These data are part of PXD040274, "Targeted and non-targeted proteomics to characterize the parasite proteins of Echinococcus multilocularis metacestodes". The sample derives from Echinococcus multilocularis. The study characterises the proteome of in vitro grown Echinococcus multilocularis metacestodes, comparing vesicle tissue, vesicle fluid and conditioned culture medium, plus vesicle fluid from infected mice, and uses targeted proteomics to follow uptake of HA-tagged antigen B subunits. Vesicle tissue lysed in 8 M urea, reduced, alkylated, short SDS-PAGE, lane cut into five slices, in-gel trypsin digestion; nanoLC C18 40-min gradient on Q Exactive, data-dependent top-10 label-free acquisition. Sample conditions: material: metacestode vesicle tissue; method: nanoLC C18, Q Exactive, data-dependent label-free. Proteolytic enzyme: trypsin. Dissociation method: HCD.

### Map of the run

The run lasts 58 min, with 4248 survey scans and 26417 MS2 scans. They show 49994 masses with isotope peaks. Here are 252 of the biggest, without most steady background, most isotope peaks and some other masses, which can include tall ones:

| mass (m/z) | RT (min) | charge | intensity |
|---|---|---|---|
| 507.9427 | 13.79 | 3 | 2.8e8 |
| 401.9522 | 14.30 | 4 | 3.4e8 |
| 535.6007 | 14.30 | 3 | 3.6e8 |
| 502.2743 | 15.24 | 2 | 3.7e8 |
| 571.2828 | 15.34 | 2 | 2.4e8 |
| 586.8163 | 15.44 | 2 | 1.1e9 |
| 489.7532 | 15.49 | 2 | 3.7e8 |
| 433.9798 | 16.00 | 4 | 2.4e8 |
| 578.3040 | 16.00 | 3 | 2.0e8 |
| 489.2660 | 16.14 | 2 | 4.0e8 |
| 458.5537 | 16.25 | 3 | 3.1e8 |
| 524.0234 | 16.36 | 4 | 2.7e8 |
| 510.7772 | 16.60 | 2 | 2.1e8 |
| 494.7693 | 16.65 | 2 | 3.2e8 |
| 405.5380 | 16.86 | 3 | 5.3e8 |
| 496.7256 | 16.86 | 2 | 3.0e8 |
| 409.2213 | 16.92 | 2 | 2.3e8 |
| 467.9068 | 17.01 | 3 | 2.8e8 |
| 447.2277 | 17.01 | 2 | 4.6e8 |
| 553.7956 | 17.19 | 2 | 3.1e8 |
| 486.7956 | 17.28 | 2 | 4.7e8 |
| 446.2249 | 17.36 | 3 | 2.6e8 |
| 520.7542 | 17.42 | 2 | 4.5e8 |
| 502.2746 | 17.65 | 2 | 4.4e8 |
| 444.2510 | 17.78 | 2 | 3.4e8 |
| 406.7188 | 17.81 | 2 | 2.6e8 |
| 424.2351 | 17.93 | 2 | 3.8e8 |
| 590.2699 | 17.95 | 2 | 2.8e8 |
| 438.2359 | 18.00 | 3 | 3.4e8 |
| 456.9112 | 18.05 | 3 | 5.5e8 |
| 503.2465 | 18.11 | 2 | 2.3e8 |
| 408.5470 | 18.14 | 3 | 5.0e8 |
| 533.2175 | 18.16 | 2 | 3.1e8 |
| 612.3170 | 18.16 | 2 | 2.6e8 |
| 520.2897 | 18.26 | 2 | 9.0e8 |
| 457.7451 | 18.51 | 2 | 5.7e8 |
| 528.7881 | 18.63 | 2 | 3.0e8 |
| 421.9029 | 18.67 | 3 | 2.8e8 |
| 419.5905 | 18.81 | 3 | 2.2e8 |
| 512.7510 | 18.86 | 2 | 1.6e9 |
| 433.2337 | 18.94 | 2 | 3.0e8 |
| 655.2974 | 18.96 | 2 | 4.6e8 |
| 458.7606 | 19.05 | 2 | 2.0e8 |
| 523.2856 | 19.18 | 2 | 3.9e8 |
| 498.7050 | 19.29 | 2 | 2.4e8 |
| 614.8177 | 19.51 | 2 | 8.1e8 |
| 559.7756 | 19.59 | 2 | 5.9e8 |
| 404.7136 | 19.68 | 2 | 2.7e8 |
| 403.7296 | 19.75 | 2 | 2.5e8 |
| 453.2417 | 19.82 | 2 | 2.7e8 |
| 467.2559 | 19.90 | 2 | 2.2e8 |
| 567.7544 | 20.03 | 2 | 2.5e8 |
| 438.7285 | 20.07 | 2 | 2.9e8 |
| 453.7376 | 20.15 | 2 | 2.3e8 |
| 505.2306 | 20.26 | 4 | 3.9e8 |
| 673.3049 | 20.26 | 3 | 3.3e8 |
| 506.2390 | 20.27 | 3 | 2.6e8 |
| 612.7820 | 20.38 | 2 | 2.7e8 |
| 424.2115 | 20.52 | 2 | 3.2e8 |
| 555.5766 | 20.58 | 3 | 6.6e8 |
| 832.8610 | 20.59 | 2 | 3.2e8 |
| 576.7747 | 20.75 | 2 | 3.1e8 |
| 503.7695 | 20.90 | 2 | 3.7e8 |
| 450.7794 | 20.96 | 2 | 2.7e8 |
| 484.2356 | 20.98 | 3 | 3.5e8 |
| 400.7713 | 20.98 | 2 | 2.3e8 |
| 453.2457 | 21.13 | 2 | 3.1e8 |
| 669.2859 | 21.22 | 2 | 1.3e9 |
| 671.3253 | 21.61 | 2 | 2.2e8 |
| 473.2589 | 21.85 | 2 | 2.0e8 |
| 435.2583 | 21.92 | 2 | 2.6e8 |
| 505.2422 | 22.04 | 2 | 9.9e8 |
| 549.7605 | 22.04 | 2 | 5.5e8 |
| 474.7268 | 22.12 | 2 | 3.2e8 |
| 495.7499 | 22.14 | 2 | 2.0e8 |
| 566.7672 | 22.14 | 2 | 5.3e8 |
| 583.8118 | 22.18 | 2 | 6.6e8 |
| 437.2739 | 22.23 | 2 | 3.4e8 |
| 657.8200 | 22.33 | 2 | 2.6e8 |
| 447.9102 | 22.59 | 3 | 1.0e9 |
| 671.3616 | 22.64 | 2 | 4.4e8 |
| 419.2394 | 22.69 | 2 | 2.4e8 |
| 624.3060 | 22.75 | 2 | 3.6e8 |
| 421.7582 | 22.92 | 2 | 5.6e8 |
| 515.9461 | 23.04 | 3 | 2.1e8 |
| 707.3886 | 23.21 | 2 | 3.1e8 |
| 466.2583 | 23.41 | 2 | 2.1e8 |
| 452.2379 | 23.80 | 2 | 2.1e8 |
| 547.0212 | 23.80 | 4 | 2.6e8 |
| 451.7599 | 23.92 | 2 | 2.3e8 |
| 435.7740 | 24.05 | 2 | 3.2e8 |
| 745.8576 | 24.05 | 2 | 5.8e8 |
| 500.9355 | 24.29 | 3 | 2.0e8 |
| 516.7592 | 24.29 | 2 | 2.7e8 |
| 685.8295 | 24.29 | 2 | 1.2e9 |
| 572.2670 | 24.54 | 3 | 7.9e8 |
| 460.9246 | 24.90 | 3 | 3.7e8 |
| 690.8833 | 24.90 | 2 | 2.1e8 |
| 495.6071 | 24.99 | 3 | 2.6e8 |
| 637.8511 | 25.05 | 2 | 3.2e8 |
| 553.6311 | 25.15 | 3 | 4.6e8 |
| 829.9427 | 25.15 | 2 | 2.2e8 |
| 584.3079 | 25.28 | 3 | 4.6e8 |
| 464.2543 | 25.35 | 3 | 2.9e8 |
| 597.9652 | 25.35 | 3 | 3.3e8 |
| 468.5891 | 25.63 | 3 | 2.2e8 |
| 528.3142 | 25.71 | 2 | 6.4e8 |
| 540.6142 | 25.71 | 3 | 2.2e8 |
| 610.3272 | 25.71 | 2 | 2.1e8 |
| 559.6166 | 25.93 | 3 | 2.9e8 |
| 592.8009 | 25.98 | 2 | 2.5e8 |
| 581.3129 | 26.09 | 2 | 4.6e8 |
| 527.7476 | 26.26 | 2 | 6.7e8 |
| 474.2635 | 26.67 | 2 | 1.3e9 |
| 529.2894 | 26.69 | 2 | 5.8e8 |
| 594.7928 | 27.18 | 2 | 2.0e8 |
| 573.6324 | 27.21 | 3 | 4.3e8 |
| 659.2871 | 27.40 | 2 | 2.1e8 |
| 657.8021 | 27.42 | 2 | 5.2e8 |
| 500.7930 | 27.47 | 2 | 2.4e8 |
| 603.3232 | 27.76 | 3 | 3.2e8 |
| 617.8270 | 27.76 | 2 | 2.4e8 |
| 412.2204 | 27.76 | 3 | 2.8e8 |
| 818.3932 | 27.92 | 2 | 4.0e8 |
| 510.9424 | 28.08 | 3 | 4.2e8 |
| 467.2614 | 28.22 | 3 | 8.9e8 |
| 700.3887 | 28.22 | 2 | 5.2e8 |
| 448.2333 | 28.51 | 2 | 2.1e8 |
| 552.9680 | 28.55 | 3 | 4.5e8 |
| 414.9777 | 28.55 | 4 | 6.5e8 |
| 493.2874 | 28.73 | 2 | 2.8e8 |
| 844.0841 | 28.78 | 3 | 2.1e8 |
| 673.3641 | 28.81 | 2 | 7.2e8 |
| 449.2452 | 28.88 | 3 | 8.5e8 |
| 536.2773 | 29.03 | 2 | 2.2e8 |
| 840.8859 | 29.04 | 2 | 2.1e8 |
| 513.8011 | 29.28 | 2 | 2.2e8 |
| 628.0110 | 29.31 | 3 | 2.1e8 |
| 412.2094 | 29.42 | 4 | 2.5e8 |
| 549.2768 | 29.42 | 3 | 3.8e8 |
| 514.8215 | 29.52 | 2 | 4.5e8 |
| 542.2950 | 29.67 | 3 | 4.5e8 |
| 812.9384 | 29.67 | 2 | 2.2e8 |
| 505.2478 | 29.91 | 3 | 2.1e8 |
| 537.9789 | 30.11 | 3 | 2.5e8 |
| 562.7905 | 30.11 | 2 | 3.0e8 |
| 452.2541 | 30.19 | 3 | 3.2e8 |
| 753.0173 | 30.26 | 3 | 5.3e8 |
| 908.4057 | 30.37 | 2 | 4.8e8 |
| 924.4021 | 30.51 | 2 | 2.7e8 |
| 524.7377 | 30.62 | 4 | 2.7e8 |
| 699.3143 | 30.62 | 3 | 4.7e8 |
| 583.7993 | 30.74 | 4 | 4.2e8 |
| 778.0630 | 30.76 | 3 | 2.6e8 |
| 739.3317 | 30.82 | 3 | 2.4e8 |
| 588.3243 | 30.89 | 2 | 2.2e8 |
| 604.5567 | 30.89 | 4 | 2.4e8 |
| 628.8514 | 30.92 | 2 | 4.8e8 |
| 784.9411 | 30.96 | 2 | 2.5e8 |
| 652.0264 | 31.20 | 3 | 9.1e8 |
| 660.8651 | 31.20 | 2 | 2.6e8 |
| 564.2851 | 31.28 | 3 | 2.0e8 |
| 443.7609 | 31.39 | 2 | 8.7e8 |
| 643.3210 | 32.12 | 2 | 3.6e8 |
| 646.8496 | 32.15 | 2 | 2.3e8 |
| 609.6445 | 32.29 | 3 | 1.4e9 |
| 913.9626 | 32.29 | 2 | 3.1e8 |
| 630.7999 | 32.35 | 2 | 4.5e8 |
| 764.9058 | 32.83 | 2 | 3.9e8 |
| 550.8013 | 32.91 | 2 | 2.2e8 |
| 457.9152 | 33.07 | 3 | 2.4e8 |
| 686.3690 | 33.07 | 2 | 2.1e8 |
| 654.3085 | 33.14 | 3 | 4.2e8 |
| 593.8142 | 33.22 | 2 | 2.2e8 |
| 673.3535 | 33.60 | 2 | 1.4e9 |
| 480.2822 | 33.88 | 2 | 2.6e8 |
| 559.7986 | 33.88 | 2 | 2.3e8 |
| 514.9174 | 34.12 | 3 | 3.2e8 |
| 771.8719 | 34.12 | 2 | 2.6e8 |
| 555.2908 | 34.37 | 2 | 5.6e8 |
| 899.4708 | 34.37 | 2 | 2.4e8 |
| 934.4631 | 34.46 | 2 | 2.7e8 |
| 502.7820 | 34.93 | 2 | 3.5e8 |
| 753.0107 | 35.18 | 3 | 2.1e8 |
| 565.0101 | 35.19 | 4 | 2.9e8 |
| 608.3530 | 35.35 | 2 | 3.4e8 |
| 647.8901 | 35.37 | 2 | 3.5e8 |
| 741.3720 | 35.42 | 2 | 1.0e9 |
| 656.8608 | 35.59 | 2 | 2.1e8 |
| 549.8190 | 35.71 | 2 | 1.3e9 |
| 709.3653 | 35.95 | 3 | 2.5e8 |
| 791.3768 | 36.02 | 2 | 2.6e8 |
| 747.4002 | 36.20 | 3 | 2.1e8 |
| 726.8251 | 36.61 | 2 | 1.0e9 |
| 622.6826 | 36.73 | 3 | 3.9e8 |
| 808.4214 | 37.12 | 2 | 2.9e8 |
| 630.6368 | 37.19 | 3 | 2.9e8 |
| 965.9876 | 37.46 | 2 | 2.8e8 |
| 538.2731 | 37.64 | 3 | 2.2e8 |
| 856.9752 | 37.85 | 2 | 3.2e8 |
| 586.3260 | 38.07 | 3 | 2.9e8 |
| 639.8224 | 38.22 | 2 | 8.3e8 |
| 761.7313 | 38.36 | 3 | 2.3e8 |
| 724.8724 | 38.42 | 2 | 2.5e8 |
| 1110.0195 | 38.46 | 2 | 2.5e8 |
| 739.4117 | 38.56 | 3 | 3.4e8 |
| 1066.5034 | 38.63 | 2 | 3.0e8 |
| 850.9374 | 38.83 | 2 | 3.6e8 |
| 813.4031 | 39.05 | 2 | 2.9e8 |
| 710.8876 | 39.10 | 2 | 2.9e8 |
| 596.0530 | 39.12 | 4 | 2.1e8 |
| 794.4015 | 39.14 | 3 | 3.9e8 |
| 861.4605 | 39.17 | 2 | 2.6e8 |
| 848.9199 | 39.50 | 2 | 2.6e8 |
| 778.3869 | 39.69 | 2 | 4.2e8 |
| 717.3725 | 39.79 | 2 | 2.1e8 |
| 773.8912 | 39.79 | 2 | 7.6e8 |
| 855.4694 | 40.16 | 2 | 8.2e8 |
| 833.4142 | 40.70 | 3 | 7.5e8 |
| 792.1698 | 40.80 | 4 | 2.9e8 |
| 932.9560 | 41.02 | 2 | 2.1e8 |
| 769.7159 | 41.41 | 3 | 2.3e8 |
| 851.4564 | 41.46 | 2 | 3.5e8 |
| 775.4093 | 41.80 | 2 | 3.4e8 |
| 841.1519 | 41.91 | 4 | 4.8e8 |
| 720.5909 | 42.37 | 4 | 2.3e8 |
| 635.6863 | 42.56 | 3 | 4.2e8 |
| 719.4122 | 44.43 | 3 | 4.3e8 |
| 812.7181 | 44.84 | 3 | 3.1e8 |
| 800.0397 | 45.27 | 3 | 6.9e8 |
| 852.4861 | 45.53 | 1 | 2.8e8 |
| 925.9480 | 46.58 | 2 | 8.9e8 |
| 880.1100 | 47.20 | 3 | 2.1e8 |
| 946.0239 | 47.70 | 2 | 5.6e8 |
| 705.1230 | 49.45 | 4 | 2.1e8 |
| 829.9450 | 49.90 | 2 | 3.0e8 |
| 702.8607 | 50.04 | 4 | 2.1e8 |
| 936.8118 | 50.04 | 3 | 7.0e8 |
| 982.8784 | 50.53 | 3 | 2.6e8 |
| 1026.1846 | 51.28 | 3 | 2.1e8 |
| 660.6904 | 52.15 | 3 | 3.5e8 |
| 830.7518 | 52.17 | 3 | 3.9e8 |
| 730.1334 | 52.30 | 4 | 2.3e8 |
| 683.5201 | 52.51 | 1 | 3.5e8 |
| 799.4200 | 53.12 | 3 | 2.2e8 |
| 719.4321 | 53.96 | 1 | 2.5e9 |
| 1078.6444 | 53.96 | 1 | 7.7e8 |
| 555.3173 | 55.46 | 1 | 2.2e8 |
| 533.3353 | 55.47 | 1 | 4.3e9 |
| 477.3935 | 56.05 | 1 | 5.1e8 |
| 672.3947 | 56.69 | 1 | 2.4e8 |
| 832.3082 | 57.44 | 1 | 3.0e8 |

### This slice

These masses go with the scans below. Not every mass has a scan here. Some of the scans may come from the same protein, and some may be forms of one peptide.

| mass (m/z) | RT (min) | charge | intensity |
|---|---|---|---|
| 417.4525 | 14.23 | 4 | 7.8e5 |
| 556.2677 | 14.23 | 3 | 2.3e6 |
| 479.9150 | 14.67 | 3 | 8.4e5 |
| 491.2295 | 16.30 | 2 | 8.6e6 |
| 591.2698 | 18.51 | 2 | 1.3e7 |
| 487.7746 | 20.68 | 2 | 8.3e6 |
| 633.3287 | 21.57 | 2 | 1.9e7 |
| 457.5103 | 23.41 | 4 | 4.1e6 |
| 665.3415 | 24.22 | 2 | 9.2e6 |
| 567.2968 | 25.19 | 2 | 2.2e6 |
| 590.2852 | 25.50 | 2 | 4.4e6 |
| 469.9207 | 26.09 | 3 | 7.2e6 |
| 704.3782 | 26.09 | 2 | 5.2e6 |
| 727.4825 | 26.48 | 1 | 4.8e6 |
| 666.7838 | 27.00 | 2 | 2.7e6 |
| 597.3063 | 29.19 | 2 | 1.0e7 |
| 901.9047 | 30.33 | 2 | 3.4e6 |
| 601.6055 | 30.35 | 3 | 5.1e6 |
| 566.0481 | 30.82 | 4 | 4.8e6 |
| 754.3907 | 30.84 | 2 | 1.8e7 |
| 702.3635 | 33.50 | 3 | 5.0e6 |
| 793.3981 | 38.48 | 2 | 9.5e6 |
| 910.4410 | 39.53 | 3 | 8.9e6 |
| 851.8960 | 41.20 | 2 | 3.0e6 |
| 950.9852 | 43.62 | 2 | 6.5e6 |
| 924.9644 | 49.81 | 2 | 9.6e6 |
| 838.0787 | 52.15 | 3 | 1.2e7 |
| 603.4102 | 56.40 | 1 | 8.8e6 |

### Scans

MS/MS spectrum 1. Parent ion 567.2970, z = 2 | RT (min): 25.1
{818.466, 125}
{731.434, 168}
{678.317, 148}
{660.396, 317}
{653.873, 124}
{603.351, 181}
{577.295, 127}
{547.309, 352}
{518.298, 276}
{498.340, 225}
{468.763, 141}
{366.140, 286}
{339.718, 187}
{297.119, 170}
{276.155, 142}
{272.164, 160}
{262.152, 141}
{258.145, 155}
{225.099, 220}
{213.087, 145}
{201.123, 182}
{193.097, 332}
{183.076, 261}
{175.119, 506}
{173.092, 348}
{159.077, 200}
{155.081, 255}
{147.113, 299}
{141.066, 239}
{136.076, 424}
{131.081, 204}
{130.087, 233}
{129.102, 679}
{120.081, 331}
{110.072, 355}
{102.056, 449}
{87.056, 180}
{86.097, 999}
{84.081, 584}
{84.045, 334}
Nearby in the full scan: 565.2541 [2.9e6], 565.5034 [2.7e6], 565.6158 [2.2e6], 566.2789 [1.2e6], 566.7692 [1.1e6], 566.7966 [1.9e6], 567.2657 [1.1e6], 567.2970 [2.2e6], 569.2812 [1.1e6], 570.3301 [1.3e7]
Ion assignments: y1+ +K 147.113; y2+ +E 276.155; y5+ +SAL 547.309; y6+ +L 660.396; y7+ +A 731.434; y8+ +S 818.466; y1-H2O+ 129.102; y1-NH3+ 130.087; y2-H2O+ 258.145; b2-H2O+ 183.076; b3-H2O+ 297.119; a1+ 102.056; a2+ 173.092; int. SAL 272.164; E-H2O immonium 84.045; K-NH3 immonium 84.081; L/I immonium 86.097; N immonium 87.056
Matches:
* EANSALSALEK as its M+1 isotope | firm, 99%
Source protein: Enhancer of zeste 1 ENX 2 (EmuJ_000439300, A0A068Y238)

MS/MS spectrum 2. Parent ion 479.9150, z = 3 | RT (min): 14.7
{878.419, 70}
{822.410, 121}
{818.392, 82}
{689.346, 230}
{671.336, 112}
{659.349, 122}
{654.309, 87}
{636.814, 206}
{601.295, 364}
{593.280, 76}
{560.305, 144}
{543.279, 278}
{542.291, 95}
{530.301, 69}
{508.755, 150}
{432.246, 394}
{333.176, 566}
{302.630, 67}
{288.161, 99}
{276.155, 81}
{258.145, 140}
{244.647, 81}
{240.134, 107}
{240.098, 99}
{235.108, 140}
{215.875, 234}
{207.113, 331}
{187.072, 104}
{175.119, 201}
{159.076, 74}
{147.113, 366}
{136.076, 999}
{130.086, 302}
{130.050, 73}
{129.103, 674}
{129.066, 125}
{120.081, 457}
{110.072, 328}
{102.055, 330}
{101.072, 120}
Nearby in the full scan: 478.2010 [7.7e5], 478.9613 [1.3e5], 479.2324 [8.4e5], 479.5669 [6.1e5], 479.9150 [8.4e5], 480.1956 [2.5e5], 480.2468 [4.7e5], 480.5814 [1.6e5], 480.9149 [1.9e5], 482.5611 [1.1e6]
Ion assignments: y1+ +K 147.113; y2+ +E 276.155; y3+ +G 333.176; y4+ +V 432.246; y5+ +Q 560.305; y6+ +E 689.346; y7+ +E 818.392; b2++ +KK 129.103; b7+ 878.419; y1-NH3+ 130.086; y2-H2O+ 258.145; y5-H2O+ 542.291; y5-NH3+ 543.279; y6-H2O+ 671.336; int. GE-CO 159.076; int. GE 187.072; int. FS-CO 207.113; int. FS 235.108; Q immonium 101.072; E immonium 102.055; F immonium 120.081
Matches:
* KKEFSEEQVGEK | good, 90%
Source protein: Succinate dehydrogenase [ubiquinone] iron-sulfur subunit, mitochondrial (SDHB1, A0A1Z4EAX0)

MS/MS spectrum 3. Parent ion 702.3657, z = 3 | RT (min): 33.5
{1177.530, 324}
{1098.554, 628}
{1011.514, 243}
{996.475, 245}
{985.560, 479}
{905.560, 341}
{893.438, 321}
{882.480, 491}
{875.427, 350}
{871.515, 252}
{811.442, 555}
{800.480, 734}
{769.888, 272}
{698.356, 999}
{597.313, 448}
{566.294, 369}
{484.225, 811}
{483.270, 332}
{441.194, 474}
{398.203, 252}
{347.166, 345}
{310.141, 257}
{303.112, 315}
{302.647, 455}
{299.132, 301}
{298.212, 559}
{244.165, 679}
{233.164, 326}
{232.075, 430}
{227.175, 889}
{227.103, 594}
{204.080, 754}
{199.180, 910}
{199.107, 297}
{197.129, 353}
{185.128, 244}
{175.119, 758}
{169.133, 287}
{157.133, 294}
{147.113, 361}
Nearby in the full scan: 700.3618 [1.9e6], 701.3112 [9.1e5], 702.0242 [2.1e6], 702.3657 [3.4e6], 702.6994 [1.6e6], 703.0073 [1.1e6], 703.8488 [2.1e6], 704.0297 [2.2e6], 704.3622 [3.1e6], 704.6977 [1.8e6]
Ion assignments: y1+ +R 175.119; y3+ +GD 347.166; y4+ +H 484.225; y5+ +I 597.313; y6+ +T 698.356; y7+ +L 811.442; y8+ +A 882.480; y9+ +E 1011.514; y10+ +S 1098.554; y14++ 769.888; b2+ +VP 197.129; b4+ +SN 398.203; b6+ +PA 566.294; b9+ +PET 893.438; b9-H2O+ 875.427; a2+ 169.133; int. AL-CO 157.133; int. AL 185.128; int. PE-CO 199.107; int. PE 227.103; int. PSN 299.132
Matches:
* VPSNPAPETLSEALTIHGDR as its M+1 isotope | good, 90%
Source protein: Enhancer of zeste 1 ENX 2 (EmuJ_000439300, A0A068Y238)

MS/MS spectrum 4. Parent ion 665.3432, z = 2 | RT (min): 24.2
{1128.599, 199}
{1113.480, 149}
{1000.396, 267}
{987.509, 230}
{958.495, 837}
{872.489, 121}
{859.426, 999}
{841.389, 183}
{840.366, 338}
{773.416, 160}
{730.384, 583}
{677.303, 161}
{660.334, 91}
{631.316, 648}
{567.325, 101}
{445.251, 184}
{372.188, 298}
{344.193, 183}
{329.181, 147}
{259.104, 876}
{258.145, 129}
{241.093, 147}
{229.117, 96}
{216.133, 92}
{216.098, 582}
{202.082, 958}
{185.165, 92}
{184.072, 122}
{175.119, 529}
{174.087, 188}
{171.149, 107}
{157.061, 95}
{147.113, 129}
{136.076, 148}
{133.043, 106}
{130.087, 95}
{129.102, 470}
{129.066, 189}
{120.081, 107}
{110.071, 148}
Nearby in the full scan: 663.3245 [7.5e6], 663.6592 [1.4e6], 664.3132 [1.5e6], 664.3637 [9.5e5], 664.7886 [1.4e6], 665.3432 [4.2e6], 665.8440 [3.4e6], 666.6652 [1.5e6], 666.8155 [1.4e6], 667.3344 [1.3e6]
Ion assignments: y1+ +R 175.119; y4+ +NGV 445.251; y6+ +GE 631.316; y7+ +V 730.384; y8+ +E 859.426; y9+ +V 958.495; y11+ +GL 1128.599; b2+ +NS 202.082; b3+ +G 259.104; b4+ +L 372.188; b2-H2O+ 184.072; b3-H2O+ 241.093; a2+ 174.087; a4+ 344.193; int. VE 229.117; int. SGL 258.145
Matches:
* NSGLVEVGENGVR | firm, 99%
Source protein: Enhancer of zeste 1 ENX 2 (EmuJ_000439300, A0A068Y238)

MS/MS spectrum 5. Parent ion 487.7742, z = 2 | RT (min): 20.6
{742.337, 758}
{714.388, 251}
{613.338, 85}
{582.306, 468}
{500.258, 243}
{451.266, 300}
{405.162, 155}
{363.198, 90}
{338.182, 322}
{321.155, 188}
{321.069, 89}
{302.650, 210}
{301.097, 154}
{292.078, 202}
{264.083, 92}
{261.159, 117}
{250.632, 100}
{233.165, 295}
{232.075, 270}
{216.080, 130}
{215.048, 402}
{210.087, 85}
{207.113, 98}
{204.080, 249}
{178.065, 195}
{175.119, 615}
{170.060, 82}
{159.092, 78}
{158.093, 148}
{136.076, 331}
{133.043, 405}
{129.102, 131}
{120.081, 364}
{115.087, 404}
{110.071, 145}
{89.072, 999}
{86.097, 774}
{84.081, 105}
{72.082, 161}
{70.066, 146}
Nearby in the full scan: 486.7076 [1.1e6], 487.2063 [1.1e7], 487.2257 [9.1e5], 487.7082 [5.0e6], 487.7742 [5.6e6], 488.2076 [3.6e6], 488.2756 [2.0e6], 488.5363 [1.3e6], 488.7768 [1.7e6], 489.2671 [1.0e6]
Ion assignments: y1+ +R 175.119; y3+ +TS 363.198; y4+ +H 500.258; y4++ 250.632; y5+ +I 613.338; y6+ +T 714.388; b2+ +IF 261.159; y1-NH3+ 158.093; a2+ 233.165; L/I immonium 86.097; H immonium 110.071; F immonium 120.081
Matches:
* IFTIHTSR | firm, 99%
Source protein: Proteasome 26s subunit subunit 4 atpase (EmuJ_001101900, A0A068YFB3)

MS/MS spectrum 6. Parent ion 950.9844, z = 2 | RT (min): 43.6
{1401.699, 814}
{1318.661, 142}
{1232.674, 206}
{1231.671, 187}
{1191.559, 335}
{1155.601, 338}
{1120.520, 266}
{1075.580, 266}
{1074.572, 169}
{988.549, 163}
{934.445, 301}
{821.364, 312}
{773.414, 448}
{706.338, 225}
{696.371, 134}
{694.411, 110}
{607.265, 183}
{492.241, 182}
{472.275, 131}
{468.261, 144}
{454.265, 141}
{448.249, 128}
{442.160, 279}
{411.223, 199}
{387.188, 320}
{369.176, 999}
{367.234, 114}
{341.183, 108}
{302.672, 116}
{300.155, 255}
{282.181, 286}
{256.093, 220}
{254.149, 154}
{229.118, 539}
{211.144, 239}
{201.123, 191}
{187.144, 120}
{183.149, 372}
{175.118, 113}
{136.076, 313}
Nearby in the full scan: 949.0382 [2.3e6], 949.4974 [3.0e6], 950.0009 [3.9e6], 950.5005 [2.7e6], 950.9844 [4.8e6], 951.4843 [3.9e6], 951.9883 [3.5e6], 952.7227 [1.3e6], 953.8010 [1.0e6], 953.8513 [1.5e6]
Ion assignments: y5+ 492.241; y6+ +D 607.265; y7+ +V 706.338; y8+ +D 821.364; y9+ +I 934.445; y10+ +W 1120.520; y11+ +A 1191.559; y13+ +PI 1401.699; b2+ +LD 229.118; b3+ +A 300.155; b4+ +S 387.188; b4-H2O+ 369.176; a2+ 201.123; int. IP-CO 183.149; int. IP 211.144; int. PIA 282.181; int. PIAW 468.261; int. PIAWID 696.371
Matches:
* LDASIPIAWIDVDSSGNK | firm, 99%
Source protein: Enhancer of zeste 1 ENX 2 (EmuJ_000439300, A0A068Y238)
Probable co-eluting peptide: GIAGLGIYPAVDPLDSVSR [z=2] - y1+ 175.118; y4+ 448.249; y7+ 773.414; y11+ 1155.601; y12+ 1318.661

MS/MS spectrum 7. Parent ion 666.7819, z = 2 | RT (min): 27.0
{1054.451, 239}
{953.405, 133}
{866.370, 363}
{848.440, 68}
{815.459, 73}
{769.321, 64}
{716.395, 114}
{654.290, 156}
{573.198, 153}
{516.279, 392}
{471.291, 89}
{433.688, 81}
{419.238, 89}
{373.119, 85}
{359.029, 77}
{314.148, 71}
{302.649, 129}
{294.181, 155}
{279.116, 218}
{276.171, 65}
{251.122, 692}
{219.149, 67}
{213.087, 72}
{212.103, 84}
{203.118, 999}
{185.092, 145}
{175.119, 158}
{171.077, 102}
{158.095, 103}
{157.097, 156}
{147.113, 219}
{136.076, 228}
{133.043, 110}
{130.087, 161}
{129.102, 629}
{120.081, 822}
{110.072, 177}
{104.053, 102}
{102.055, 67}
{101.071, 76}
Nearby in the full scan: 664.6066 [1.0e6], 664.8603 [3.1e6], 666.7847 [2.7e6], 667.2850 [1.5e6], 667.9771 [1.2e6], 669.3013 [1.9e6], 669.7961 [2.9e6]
Ion assignments: y1+ +K 147.113; y2+ +F 294.181; y5+ +C[Carbamidomethyl]AE 654.290; y6+ +D 769.321; y7+ +P 866.370; y7++ 433.688; y8+ +S 953.405; y9+ +T 1054.451; b2+ +FM 279.116; y1-H2O+ 129.102; y1-NH3+ 130.087; y2-H2O+ 276.171; a2+ 251.122; int. SP-CO 157.097; int. SP 185.092; int. PD 213.087; int. PDC[Carbamidomethyl] 373.119; int. PDC[Carbamidomethyl]AE 573.198; E immonium 102.055; M immonium 104.053; F immonium 120.081; C(cam) immonium 133.043
Matches:
* FMTSPDC[Carbamidomethyl]AEFK | firm, 99%
Source protein: Enhancer of zeste 1 ENX 2 (EmuJ_000439300, A0A068Y238)

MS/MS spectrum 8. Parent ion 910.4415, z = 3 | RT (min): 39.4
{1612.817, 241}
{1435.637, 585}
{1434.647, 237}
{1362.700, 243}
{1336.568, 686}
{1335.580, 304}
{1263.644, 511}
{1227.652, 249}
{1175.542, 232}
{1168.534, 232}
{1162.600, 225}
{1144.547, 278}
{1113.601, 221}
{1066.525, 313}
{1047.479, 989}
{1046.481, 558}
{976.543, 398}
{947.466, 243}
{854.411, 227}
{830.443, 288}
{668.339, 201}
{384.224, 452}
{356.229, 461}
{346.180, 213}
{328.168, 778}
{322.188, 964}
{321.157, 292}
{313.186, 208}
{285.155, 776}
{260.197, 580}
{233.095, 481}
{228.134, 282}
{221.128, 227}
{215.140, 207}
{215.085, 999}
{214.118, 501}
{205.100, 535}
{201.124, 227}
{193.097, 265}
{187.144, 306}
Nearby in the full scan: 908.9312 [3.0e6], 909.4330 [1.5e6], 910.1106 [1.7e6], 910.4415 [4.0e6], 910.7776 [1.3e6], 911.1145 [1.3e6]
Ion assignments: y2+ +IK 260.197; y9+ 947.466; y11+ +SK 1162.600; y12+ +T 1263.644; y13+ +V 1362.700; y15+ +SY 1612.817; b2+ +MT 233.095; b3+ +L 346.180; b2-H2O+ 215.085; b3-H2O+ 328.168; a2+ 205.100
Matches:
* MTLAEDVN[Deamidated]LESYVTSKDELSGADIK | fair, 80%
* MTLAEDVNLESYVTSKDELSGADIK as its M+1 isotope | speculative, 10%
A deamidated peptide is hard to tell from a heavier isotope of the unmodified one.
Source protein: Proteasome 26s subunit subunit 4 atpase (EmuJ_001101900, A0A068YFB3)

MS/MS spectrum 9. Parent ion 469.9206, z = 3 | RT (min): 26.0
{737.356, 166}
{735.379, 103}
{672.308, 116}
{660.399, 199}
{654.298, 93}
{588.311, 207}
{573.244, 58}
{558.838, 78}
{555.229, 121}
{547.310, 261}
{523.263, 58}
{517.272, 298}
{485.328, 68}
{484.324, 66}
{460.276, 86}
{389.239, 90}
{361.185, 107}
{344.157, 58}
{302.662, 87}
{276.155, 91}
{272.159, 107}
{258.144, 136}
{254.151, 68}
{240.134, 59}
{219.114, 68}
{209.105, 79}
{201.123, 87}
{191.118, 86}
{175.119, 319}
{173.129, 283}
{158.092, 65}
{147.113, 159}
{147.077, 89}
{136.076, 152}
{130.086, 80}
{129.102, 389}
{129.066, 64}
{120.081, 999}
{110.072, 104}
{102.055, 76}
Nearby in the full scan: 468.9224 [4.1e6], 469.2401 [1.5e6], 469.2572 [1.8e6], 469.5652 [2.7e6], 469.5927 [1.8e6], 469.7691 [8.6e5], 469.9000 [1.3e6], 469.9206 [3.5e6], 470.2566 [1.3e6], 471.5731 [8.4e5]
Ion assignments: y1+ +K 147.113; y2+ +E 276.155; y3+ +L 389.239; y4+ +A 460.276; y5+ +S 547.310; y6+ +L 660.399; y1-H2O+ 129.102; y1-NH3+ 130.086; y2-H2O+ 258.144; int. SAL-H2O 254.151; int. SAL 272.159; int. ANSA 344.157; E immonium 102.055; F immonium 120.081
Matches:
* FKEANSALSALEK | firm, 99%
Source protein: Enhancer of zeste 1 ENX 2 (EmuJ_000439300, A0A068Y238)

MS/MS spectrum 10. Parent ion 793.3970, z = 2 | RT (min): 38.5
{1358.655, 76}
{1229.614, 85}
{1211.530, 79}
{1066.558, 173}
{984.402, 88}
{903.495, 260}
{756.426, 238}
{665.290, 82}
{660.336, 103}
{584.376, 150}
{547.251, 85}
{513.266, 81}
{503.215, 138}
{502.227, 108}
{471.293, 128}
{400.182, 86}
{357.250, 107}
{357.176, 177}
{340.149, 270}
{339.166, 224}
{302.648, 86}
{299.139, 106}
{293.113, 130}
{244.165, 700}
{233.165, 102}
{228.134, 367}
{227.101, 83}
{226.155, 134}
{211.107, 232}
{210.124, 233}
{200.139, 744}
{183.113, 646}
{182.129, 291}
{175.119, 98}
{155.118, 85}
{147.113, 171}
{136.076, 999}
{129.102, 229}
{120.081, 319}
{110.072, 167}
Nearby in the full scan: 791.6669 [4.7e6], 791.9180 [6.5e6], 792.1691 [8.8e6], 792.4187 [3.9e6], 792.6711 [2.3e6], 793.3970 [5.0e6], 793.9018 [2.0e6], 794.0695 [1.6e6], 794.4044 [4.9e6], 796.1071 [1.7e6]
Ion assignments: y1+ +K 147.113; y2+ +P 244.165; y3+ +L 357.250; y4+ +N 471.293; y5+ +I 584.376; y7+ +GD 756.426; y8+ +F 903.495; y9+ +Y 1066.558; y10+ +Y 1229.614; y11+ +E 1358.655; b2+ +QV 228.134; b3+ +E 357.176; y1-H2O+ 129.102; y2-H2O+ 226.155; b2-H2O+ 210.124; b2-NH3+ 211.107; b3-H2O+ 339.166; b3-NH3+ 340.149; b4-H2O+ 502.227; b4-NH3+ 503.215; b5-H2O+ 665.290; b8-H2O+ 984.402; b10-H2O+ 1211.530; a2+ 200.139; int. EY 293.113; int. GDIN 400.182; F immonium 120.081; Y immonium 136.076
Matches:
* QVEYYFGDINLPK | firm, 99%
Source protein: Enhancer of zeste 1 ENX 2 (EmuJ_000439300, A0A068Y238)

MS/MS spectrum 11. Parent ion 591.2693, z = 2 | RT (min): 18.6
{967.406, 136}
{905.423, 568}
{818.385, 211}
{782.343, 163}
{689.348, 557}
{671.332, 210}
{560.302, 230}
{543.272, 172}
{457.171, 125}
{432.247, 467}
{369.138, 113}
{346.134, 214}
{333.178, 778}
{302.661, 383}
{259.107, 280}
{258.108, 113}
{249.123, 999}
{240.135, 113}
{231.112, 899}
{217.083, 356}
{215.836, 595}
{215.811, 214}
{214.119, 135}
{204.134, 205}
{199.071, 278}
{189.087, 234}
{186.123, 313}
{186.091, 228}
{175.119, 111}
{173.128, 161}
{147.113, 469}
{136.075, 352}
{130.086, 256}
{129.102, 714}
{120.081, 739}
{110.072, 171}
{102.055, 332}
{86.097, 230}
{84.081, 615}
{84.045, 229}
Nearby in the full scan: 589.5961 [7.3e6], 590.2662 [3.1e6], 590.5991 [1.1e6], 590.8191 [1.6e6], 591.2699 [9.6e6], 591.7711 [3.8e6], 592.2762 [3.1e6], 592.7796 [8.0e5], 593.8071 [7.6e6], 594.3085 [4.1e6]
Against scan 2, the neutral mass is about 256.20 Da lighter. Recurring here: scan 2's y1+, y3+, y4+, y5+, y6+ and y7+.
Ion assignments: y1+ +K 147.113; y3+ +GE 333.178; y4+ +V 432.247; y5+ +Q 560.302; y6+ +E 689.348; y7+ +E 818.385; y8+ +S 905.423; y1-H2O+ 129.102; y1-NH3+ 130.086; y6-H2O+ 671.332; b2-H2O+ 259.107; a1+ 102.055; a2+ 249.123; int. SE-CO 189.087; int. SE-H2O 199.071; int. SE 217.083; int. EQ 258.108; E-H2O immonium 84.045; K-NH3 immonium 84.081; F immonium 120.081
Matches:
* EFSEEQVGEK | firm, 99%
Source protein: Succinate dehydrogenase [ubiquinone] iron-sulfur subunit, mitochondrial (SDHB1, A0A1Z4EAX0)

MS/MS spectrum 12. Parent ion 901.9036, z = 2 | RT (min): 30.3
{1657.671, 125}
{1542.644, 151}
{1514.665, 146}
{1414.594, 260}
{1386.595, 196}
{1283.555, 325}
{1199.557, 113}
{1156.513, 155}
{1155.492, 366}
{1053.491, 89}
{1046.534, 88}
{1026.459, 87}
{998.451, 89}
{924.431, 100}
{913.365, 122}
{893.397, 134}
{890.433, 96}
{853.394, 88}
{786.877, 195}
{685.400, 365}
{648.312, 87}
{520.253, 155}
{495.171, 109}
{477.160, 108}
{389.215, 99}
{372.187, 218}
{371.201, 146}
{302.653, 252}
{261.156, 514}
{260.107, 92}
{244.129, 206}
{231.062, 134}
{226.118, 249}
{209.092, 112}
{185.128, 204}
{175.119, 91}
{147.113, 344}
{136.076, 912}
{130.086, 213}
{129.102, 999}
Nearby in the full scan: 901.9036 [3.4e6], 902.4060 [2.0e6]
Ion assignments: y1+ +K 147.113; y2+ +N 261.156; y3+ +Q 389.215; y4+ +M 520.253; y5+ +Q 648.312; y7+ +LE 890.433; y8+ +R 1046.534; y12++ 786.877; b2+ +DD 231.062; b4+ +YT 495.171; b7+ +FDR 913.365; b8+ +L 1026.459; b9+ +E 1155.492; b10+ +Q 1283.555; b11+ +M 1414.594; b12+ +Q 1542.644; y1-H2O+ 129.102; y1-NH3+ 130.086; y2-NH3+ 244.129; y3-H2O+ 371.201; y3-NH3+ 372.187; b4-H2O+ 477.160; a8+ 998.451; a11+ 1386.595; a12+ 1514.665; precursor-NH3++ 893.397; int. QM 260.107; Y immonium 136.076
Matches:
* DDYTFDRLEQMQNK | firm, 99%
Source protein: Succinate dehydrogenase [ubiquinone] iron-sulfur subunit, mitochondrial (SDHB1, A0A1Z4EAX0)

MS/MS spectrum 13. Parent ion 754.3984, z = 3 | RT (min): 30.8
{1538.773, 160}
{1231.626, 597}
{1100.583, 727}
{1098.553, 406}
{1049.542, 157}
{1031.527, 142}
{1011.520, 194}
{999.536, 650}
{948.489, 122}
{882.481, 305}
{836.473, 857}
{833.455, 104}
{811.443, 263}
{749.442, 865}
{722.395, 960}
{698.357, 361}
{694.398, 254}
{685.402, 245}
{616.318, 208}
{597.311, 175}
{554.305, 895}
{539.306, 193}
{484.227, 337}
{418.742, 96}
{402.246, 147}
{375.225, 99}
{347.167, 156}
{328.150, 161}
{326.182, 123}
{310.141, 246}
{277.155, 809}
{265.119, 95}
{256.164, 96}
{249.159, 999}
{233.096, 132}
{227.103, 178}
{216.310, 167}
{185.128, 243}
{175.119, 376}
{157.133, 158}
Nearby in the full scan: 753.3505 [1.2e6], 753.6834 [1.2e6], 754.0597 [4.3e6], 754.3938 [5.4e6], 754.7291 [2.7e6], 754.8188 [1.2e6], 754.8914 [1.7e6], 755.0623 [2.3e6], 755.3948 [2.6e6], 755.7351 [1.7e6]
Ion assignments: y1+ +R 175.119; y3+ +GD 347.167; y4+ +H 484.227; y5+ +I 597.311; y6+ +T 698.357; y7+ +L 811.443; y8+ +A 882.481; y9+ +E 1011.520; y10+ +S 1098.553; y14+ 1538.773; b5+ 554.305; b6++ +P 326.182; b7+ +A 722.395; b9+ +PE 948.489; b10+ +T 1049.542; b10-H2O+ 1031.527; a7+ 694.398; int. AL-CO 157.133; int. AL 185.128; int. PE 227.103; int. PET-H2O 310.141; int. PET 328.150
Matches:
* RVPSNPAPETLSEALTIHGDR as its M+1 isotope | firm, 99%
Source protein: Enhancer of zeste 1 ENX 2 (EmuJ_000439300, A0A068Y238)

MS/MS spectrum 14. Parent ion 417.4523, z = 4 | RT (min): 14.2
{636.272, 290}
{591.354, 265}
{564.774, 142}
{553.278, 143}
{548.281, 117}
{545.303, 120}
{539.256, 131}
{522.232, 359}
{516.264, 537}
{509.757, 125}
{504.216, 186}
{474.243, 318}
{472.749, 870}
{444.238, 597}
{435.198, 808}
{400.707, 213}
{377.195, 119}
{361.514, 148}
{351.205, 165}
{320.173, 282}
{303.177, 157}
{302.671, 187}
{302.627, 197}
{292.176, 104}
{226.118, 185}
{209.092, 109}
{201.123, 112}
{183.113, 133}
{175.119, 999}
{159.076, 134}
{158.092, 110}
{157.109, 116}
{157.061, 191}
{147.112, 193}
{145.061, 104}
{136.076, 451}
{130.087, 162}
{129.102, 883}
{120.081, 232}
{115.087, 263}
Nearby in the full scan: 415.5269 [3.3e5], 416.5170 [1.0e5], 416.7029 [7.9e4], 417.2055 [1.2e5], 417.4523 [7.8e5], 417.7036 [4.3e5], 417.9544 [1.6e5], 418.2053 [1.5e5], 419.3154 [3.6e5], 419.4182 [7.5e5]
Ion assignments: y1+ +R 175.119; y2+ +Q 303.177; y4+ +EI 545.303; y5++ +R 351.205; y7++ +GE 444.238; y8++ +G 472.749; y9++ +S 516.264; b2+ +RY 320.173; b3+ +D 435.198; b4+ +S 522.232; b5+ +N 636.272; y1-H2O+ 157.109; y1-NH3+ 158.092; y10-NH3++ 564.774; b4-H2O+ 504.216; a2+ 292.176; int. SG 145.061; Y immonium 136.076
Matches:
* RYDSNSGGEREIQR | firm, 99%
Source protein: Proteasome 26s subunit subunit 4 atpase (EmuJ_001101900, A0A068YFB3)

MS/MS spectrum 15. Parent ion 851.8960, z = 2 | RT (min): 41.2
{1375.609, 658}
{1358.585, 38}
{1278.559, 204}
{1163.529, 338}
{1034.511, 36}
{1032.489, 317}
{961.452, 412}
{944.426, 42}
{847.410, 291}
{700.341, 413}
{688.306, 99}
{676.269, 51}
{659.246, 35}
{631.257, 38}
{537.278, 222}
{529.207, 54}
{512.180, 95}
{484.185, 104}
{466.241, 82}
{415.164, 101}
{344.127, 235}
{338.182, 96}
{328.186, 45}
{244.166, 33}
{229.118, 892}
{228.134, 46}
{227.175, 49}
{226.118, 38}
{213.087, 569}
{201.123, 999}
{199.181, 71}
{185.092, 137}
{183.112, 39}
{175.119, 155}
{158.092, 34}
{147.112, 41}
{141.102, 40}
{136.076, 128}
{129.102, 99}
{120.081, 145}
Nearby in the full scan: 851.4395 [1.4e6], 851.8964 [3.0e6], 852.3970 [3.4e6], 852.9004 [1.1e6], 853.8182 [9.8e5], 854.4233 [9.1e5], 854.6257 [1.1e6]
Ion assignments: y1+ +R 175.119; y2+ +Y 338.182; y3+ +Q 466.241; y4+ +A 537.278; y5+ +Y 700.341; y6+ +F 847.410; y7+ +N 961.452; y8+ +A 1032.489; y9+ +M 1163.529; y10+ +D 1278.559; y11+ +P 1375.609; y11++ 688.306; b2+ +DL 229.118; b3+ +V 328.186; y1-NH3+ 158.092; y7-NH3+ 944.426; y11-NH3+ 1358.585; a2+ 201.123; int. PD-CO 185.092; int. PD 213.087; int. PDM 344.127; int. PDMA 415.164; int. PDMAN 529.207; F immonium 120.081; Y immonium 136.076
Matches:
* DLVPDMANFYAQYR | firm, 99%
Source protein: Succinate dehydrogenase [ubiquinone] iron-sulfur subunit, mitochondrial (SDHB1, A0A1Z4EAX0)

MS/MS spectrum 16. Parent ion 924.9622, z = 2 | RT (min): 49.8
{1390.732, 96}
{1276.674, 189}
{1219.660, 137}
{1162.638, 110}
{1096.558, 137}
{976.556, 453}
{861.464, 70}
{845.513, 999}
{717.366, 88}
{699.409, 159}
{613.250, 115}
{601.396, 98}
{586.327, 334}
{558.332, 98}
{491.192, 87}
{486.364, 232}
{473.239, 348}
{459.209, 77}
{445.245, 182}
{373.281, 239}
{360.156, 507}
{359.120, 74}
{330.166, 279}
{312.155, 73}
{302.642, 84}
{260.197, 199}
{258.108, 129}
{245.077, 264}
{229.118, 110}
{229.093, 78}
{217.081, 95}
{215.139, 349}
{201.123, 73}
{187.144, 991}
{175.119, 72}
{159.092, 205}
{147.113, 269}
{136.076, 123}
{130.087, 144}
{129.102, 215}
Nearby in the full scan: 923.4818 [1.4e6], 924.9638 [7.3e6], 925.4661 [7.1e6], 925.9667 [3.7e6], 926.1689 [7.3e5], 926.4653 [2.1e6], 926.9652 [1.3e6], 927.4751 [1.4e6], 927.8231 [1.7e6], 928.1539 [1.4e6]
Ion assignments: y1+ +K 147.113; y2+ +L 260.197; y3+ +L 373.281; y4+ +I 486.364; y5+ +D 601.396; y7+ +PF 845.513; y8+ +M 976.556; y9+ +W 1162.638; y10+ +G 1219.660; y11+ +G 1276.674; y12+ +N 1390.732; b2+ +TL 215.139; b3+ +D 330.166; b4+ +E 459.209; y1-H2O+ 129.102; y1-NH3+ 130.087; b3-H2O+ 312.155; b6-NH3+ 613.250; a2+ 187.144; int. LD-CO 201.123; int. DE-CO 217.081; int. NGG 229.093; int. LD 229.118; int. DE 245.077; int. DEN 359.120; int. PFD 360.156; int. PFDI 473.239; int. PFDIL 586.327; int. PFDILL 699.409; W immonium 159.092
Matches:
* TLDENGGWMPFDILLK | firm, 99%
Source protein: Enhancer of zeste 1 ENX 2 (EmuJ_000439300, A0A068Y238)

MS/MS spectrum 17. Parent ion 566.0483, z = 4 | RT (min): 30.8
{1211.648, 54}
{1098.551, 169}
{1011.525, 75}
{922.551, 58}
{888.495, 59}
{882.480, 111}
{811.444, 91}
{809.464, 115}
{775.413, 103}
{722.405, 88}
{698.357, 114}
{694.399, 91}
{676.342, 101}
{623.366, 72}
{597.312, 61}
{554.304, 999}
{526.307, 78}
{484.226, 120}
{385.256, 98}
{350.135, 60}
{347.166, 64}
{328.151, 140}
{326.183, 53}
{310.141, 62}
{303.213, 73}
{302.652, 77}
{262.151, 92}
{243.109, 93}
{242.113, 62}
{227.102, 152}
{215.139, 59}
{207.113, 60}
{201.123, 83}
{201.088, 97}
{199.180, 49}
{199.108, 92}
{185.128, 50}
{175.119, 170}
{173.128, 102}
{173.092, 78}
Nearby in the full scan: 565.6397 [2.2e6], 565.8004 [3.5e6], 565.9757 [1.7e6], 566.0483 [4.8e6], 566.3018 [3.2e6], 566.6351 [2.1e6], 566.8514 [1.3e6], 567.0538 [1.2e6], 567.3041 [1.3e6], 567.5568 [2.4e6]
Ion assignments: y1+ +R 175.119; y3+ +GD 347.166; y4+ +H 484.226; y5+ +I 597.312; y6+ +T 698.357; y7+ +L 811.444; y8+ +A 882.480; y9+ +E 1011.525; y10+ +S 1098.551; y11+ +L 1211.648; b5+ 554.304; b6++ +P 326.183; b7+ +A 722.405; a5+ 526.307; a7+ 694.399; int. EA-CO 173.092; int. LS-CO 173.128; int. AL 185.128; int. PE-CO 199.108; int. EA 201.088; int. LS 201.123; int. TL 215.139; int. PE 227.102; int. PET-H2O 310.141; int. PET 328.151
Matches:
* RVPSNPAPETLSEALTIHGDR as its M+1 isotope | firm, 99%
Source protein: Enhancer of zeste 1 ENX 2 (EmuJ_000439300, A0A068Y238)

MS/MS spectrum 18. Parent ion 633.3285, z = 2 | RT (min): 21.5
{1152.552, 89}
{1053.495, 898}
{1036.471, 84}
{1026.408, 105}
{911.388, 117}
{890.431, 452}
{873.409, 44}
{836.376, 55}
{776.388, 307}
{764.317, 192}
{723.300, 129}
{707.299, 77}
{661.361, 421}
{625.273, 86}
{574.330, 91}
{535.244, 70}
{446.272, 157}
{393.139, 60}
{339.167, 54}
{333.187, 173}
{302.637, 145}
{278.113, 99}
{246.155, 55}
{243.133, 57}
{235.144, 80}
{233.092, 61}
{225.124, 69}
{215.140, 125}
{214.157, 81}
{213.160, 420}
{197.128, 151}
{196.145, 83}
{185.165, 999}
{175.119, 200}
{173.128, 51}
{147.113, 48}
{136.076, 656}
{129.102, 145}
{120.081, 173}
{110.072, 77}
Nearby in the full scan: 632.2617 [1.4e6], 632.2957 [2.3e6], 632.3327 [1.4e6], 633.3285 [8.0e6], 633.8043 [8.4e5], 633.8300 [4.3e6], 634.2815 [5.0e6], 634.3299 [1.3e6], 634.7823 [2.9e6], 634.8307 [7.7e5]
Ion assignments: y1+ +R 175.119; y2+ +A 246.155; y3+ +S 333.187; y4+ +I 446.272; y5+ +Q 574.330; y6+ +S 661.361; y7+ +D 776.388; y8+ +N 890.431; y9+ +Y 1053.495; y10+ +V 1152.552; b2+ +IV 213.160; y8-NH3+ 873.409; y9-NH3+ 1036.471; a2+ 185.165; int. YN 278.113; int. YND 393.139; Y immonium 136.076
Matches:
* IVYNDSQISAR | firm, 99%
Source protein: Enhancer of zeste 1 ENX 2 (EmuJ_000439300, A0A068Y238)
Probable co-eluting peptide: QLDFGGDSEGSR [z=2] - y5+ 535.244; y7+ 707.299; y8+ 764.317; y9+ 911.388; y10+ 1026.408

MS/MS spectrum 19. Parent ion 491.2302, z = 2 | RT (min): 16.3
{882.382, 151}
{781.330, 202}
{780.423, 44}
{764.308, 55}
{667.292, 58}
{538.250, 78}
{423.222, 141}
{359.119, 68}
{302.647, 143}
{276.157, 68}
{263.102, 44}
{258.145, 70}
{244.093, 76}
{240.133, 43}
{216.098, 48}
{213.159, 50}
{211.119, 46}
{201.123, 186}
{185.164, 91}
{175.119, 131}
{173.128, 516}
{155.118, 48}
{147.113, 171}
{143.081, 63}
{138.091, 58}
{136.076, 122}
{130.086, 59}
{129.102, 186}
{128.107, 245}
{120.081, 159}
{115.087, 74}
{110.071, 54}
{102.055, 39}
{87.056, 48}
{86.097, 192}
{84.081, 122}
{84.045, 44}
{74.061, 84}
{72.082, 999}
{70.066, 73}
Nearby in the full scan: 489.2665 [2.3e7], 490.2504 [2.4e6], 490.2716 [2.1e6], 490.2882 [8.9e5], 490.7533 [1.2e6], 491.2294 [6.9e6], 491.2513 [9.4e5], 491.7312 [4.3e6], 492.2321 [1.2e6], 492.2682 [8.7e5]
Ion assignments: y1+ +K 147.113; y2+ +E 276.157; y3+ +F 423.222; y4+ +D 538.250; y5+ +E 667.292; y6+ +N 781.330; y7+ +T 882.382; b2+ +VT 201.123; y1-H2O+ 129.102; y1-NH3+ 130.086; y2-H2O+ 258.145; y6-NH3+ 764.308; a2+ 173.128; int. TN 216.098; int. NE 244.093; int. DF 263.102; int. NED 359.119; V immonium 72.082; T immonium 74.061; E-H2O immonium 84.045; K-NH3 immonium 84.081; N immonium 87.056; E immonium 102.055; F immonium 120.081
Matches:
* VTNEDFEK | firm, 99%
Source protein: Proteasome 26s subunit subunit 4 atpase (EmuJ_001101900, A0A068YFB3)

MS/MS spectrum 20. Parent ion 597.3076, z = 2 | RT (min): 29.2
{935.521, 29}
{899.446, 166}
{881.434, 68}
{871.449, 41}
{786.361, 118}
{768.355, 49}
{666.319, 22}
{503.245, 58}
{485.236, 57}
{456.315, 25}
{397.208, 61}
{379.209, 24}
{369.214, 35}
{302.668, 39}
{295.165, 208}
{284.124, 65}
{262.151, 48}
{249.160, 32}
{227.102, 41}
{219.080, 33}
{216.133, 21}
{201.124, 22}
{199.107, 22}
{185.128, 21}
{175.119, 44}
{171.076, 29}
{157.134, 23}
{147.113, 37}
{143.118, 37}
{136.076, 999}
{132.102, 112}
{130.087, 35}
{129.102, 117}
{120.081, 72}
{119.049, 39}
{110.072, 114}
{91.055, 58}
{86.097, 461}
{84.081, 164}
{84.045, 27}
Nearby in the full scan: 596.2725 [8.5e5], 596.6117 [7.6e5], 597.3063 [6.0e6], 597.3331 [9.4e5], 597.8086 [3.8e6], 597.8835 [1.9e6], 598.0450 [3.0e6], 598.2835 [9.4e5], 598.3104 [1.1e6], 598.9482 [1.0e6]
Ion assignments: y1+ +L 132.102; y2+ +Y 295.165; b2+ +KS 216.133; b5+ +EGT 503.245; b8+ +PEG 786.361; b9+ +L 899.446; b2-NH3+ 199.107; b5-H2O+ 485.236; b8-H2O+ 768.355; b9-H2O+ 881.434; a9+ 871.449; int. PE 227.102; int. PEG 284.124; int. PEGL 397.208; E-H2O immonium 84.045; K-NH3 immonium 84.081; L/I immonium 86.097; Y immonium 136.076
Matches:
* KSEGTPEGLYL | firm, 99%
Source protein: Proteasome 26s subunit subunit 4 atpase (EmuJ_001101900, A0A068YFB3)

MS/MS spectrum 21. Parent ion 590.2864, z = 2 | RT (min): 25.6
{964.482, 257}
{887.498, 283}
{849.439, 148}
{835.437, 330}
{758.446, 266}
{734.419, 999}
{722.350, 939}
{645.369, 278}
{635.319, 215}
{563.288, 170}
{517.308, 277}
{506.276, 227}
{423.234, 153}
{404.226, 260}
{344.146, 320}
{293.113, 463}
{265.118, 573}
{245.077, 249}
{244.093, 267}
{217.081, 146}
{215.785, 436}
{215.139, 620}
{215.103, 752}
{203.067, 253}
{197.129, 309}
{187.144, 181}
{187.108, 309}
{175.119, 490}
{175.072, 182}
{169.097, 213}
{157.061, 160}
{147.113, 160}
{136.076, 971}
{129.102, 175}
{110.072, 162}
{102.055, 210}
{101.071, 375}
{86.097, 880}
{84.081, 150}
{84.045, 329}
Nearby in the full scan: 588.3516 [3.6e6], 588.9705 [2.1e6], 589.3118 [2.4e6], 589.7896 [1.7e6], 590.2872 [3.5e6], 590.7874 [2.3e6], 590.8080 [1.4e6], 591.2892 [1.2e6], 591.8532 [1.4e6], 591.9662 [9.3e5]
Ion assignments: y1+ +R 175.119; y3+ +TF 423.234; y6+ +PTL 734.419; y7+ +D 849.439; b2+ +SD 203.067; a2+ 175.072; Q-NH3 immonium 84.045; L/I immonium 86.097; Q immonium 101.071
Matches:
* SDQDPTLTFR | good, 90%
Source protein: Succinate dehydrogenase [ubiquinone] iron-sulfur subunit, mitochondrial (SDHB1, A0A1Z4EAX0)
Probable co-eluting peptide: YEELQITAGR [z=2] - b2+ 293.113; y4+ 404.226; y5+ 517.308; y6+ 645.369; y7+ 758.446; y8+ 887.498

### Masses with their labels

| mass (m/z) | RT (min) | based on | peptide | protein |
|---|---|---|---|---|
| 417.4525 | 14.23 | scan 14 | RYDSNSGGEREIQR | Proteasome 26s subunit subunit 4 atpase (A0A068YFB3) |
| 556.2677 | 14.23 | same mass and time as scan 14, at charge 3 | RYDSNSGGEREIQR | Proteasome 26s subunit subunit 4 atpase (A0A068YFB3) |
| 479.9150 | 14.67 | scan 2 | KKEFSEEQVGEK | SDHB1 |
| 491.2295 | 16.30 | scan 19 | VTNEDFEK | Proteasome 26s subunit subunit 4 atpase (A0A068YFB3) |
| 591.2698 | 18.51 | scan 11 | EFSEEQVGEK | SDHB1 |
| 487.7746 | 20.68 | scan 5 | IFTIHTSR | Proteasome 26s subunit subunit 4 atpase (A0A068YFB3) |
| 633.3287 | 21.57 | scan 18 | IVYNDSQISAR | Enhancer of zeste 1 ENX 2 (A0A068Y238) |
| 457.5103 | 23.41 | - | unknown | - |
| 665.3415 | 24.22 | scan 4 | NSGLVEVGENGVR | Enhancer of zeste 1 ENX 2 (A0A068Y238) |
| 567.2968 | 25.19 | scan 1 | EANSALSALEK as its M+1 isotope | Enhancer of zeste 1 ENX 2 (A0A068Y238) |
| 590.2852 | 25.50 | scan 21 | SDQDPTLTFR | SDHB1 |
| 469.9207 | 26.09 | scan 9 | FKEANSALSALEK | Enhancer of zeste 1 ENX 2 (A0A068Y238) |
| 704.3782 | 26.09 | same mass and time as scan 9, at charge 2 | FKEANSALSALEK | Enhancer of zeste 1 ENX 2 (A0A068Y238) |
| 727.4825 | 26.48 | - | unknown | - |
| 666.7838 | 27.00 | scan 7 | FMTSPDC[Carbamidomethyl]AEFK | Enhancer of zeste 1 ENX 2 (A0A068Y238) |
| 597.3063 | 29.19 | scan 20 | KSEGTPEGLYL | Proteasome 26s subunit subunit 4 atpase (A0A068YFB3) |
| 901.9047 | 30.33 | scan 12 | DDYTFDRLEQMQNK | SDHB1 |
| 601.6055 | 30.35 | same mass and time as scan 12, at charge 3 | DDYTFDRLEQMQNK | SDHB1 |
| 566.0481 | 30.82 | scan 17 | RVPSNPAPETLSEALTIHGDR as its M+1 isotope | Enhancer of zeste 1 ENX 2 (A0A068Y238) |
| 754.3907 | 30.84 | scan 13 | RVPSNPAPETLSEALTIHGDR as its M+1 isotope | Enhancer of zeste 1 ENX 2 (A0A068Y238) |
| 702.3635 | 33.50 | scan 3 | VPSNPAPETLSEALTIHGDR as its M+1 isotope | Enhancer of zeste 1 ENX 2 (A0A068Y238) |
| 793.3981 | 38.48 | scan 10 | QVEYYFGDINLPK | Enhancer of zeste 1 ENX 2 (A0A068Y238) |
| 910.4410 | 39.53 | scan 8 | MTLAEDVN[Deamidated]LESYVTSKDELSGADIK (uncertain) | Proteasome 26s subunit subunit 4 atpase (A0A068YFB3) |
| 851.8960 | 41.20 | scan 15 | DLVPDMANFYAQYR | SDHB1 |
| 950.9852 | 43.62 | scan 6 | LDASIPIAWIDVDSSGNK | Enhancer of zeste 1 ENX 2 (A0A068Y238) |
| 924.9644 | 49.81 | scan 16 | TLDENGGWMPFDILLK | Enhancer of zeste 1 ENX 2 (A0A068Y238) |
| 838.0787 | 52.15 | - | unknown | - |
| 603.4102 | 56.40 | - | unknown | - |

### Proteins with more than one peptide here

- Scans 1, 3, 4, 6, 7, 9, 10, 13, 16, 17 and 18: 10 peptides of Enhancer of zeste 1 ENX 2 (EmuJ_000439300, A0A068Y238). These scans cover residues 13-25, 32-47, 67-100, 157-167, 286-303, 308-320 and 330-340 of its 381 residues.
- Scans 2, 11, 12, 15 and 21: 5 peptides of Succinate dehydrogenase [ubiquinone] iron-sulfur subunit, mitochondrial (SDHB1, A0A1Z4EAX0). These scans cover residues 60-69, 116-129, 137-148 and 204-217 of its 272 residues.
- Scans 5, 8, 14, 19 and 20: 5 peptides of Proteasome 26s subunit subunit 4 atpase (EmuJ_001101900, A0A068YFB3). These scans cover residues 290-303, 360-392, 410-417 and 426-436 of its 436 residues.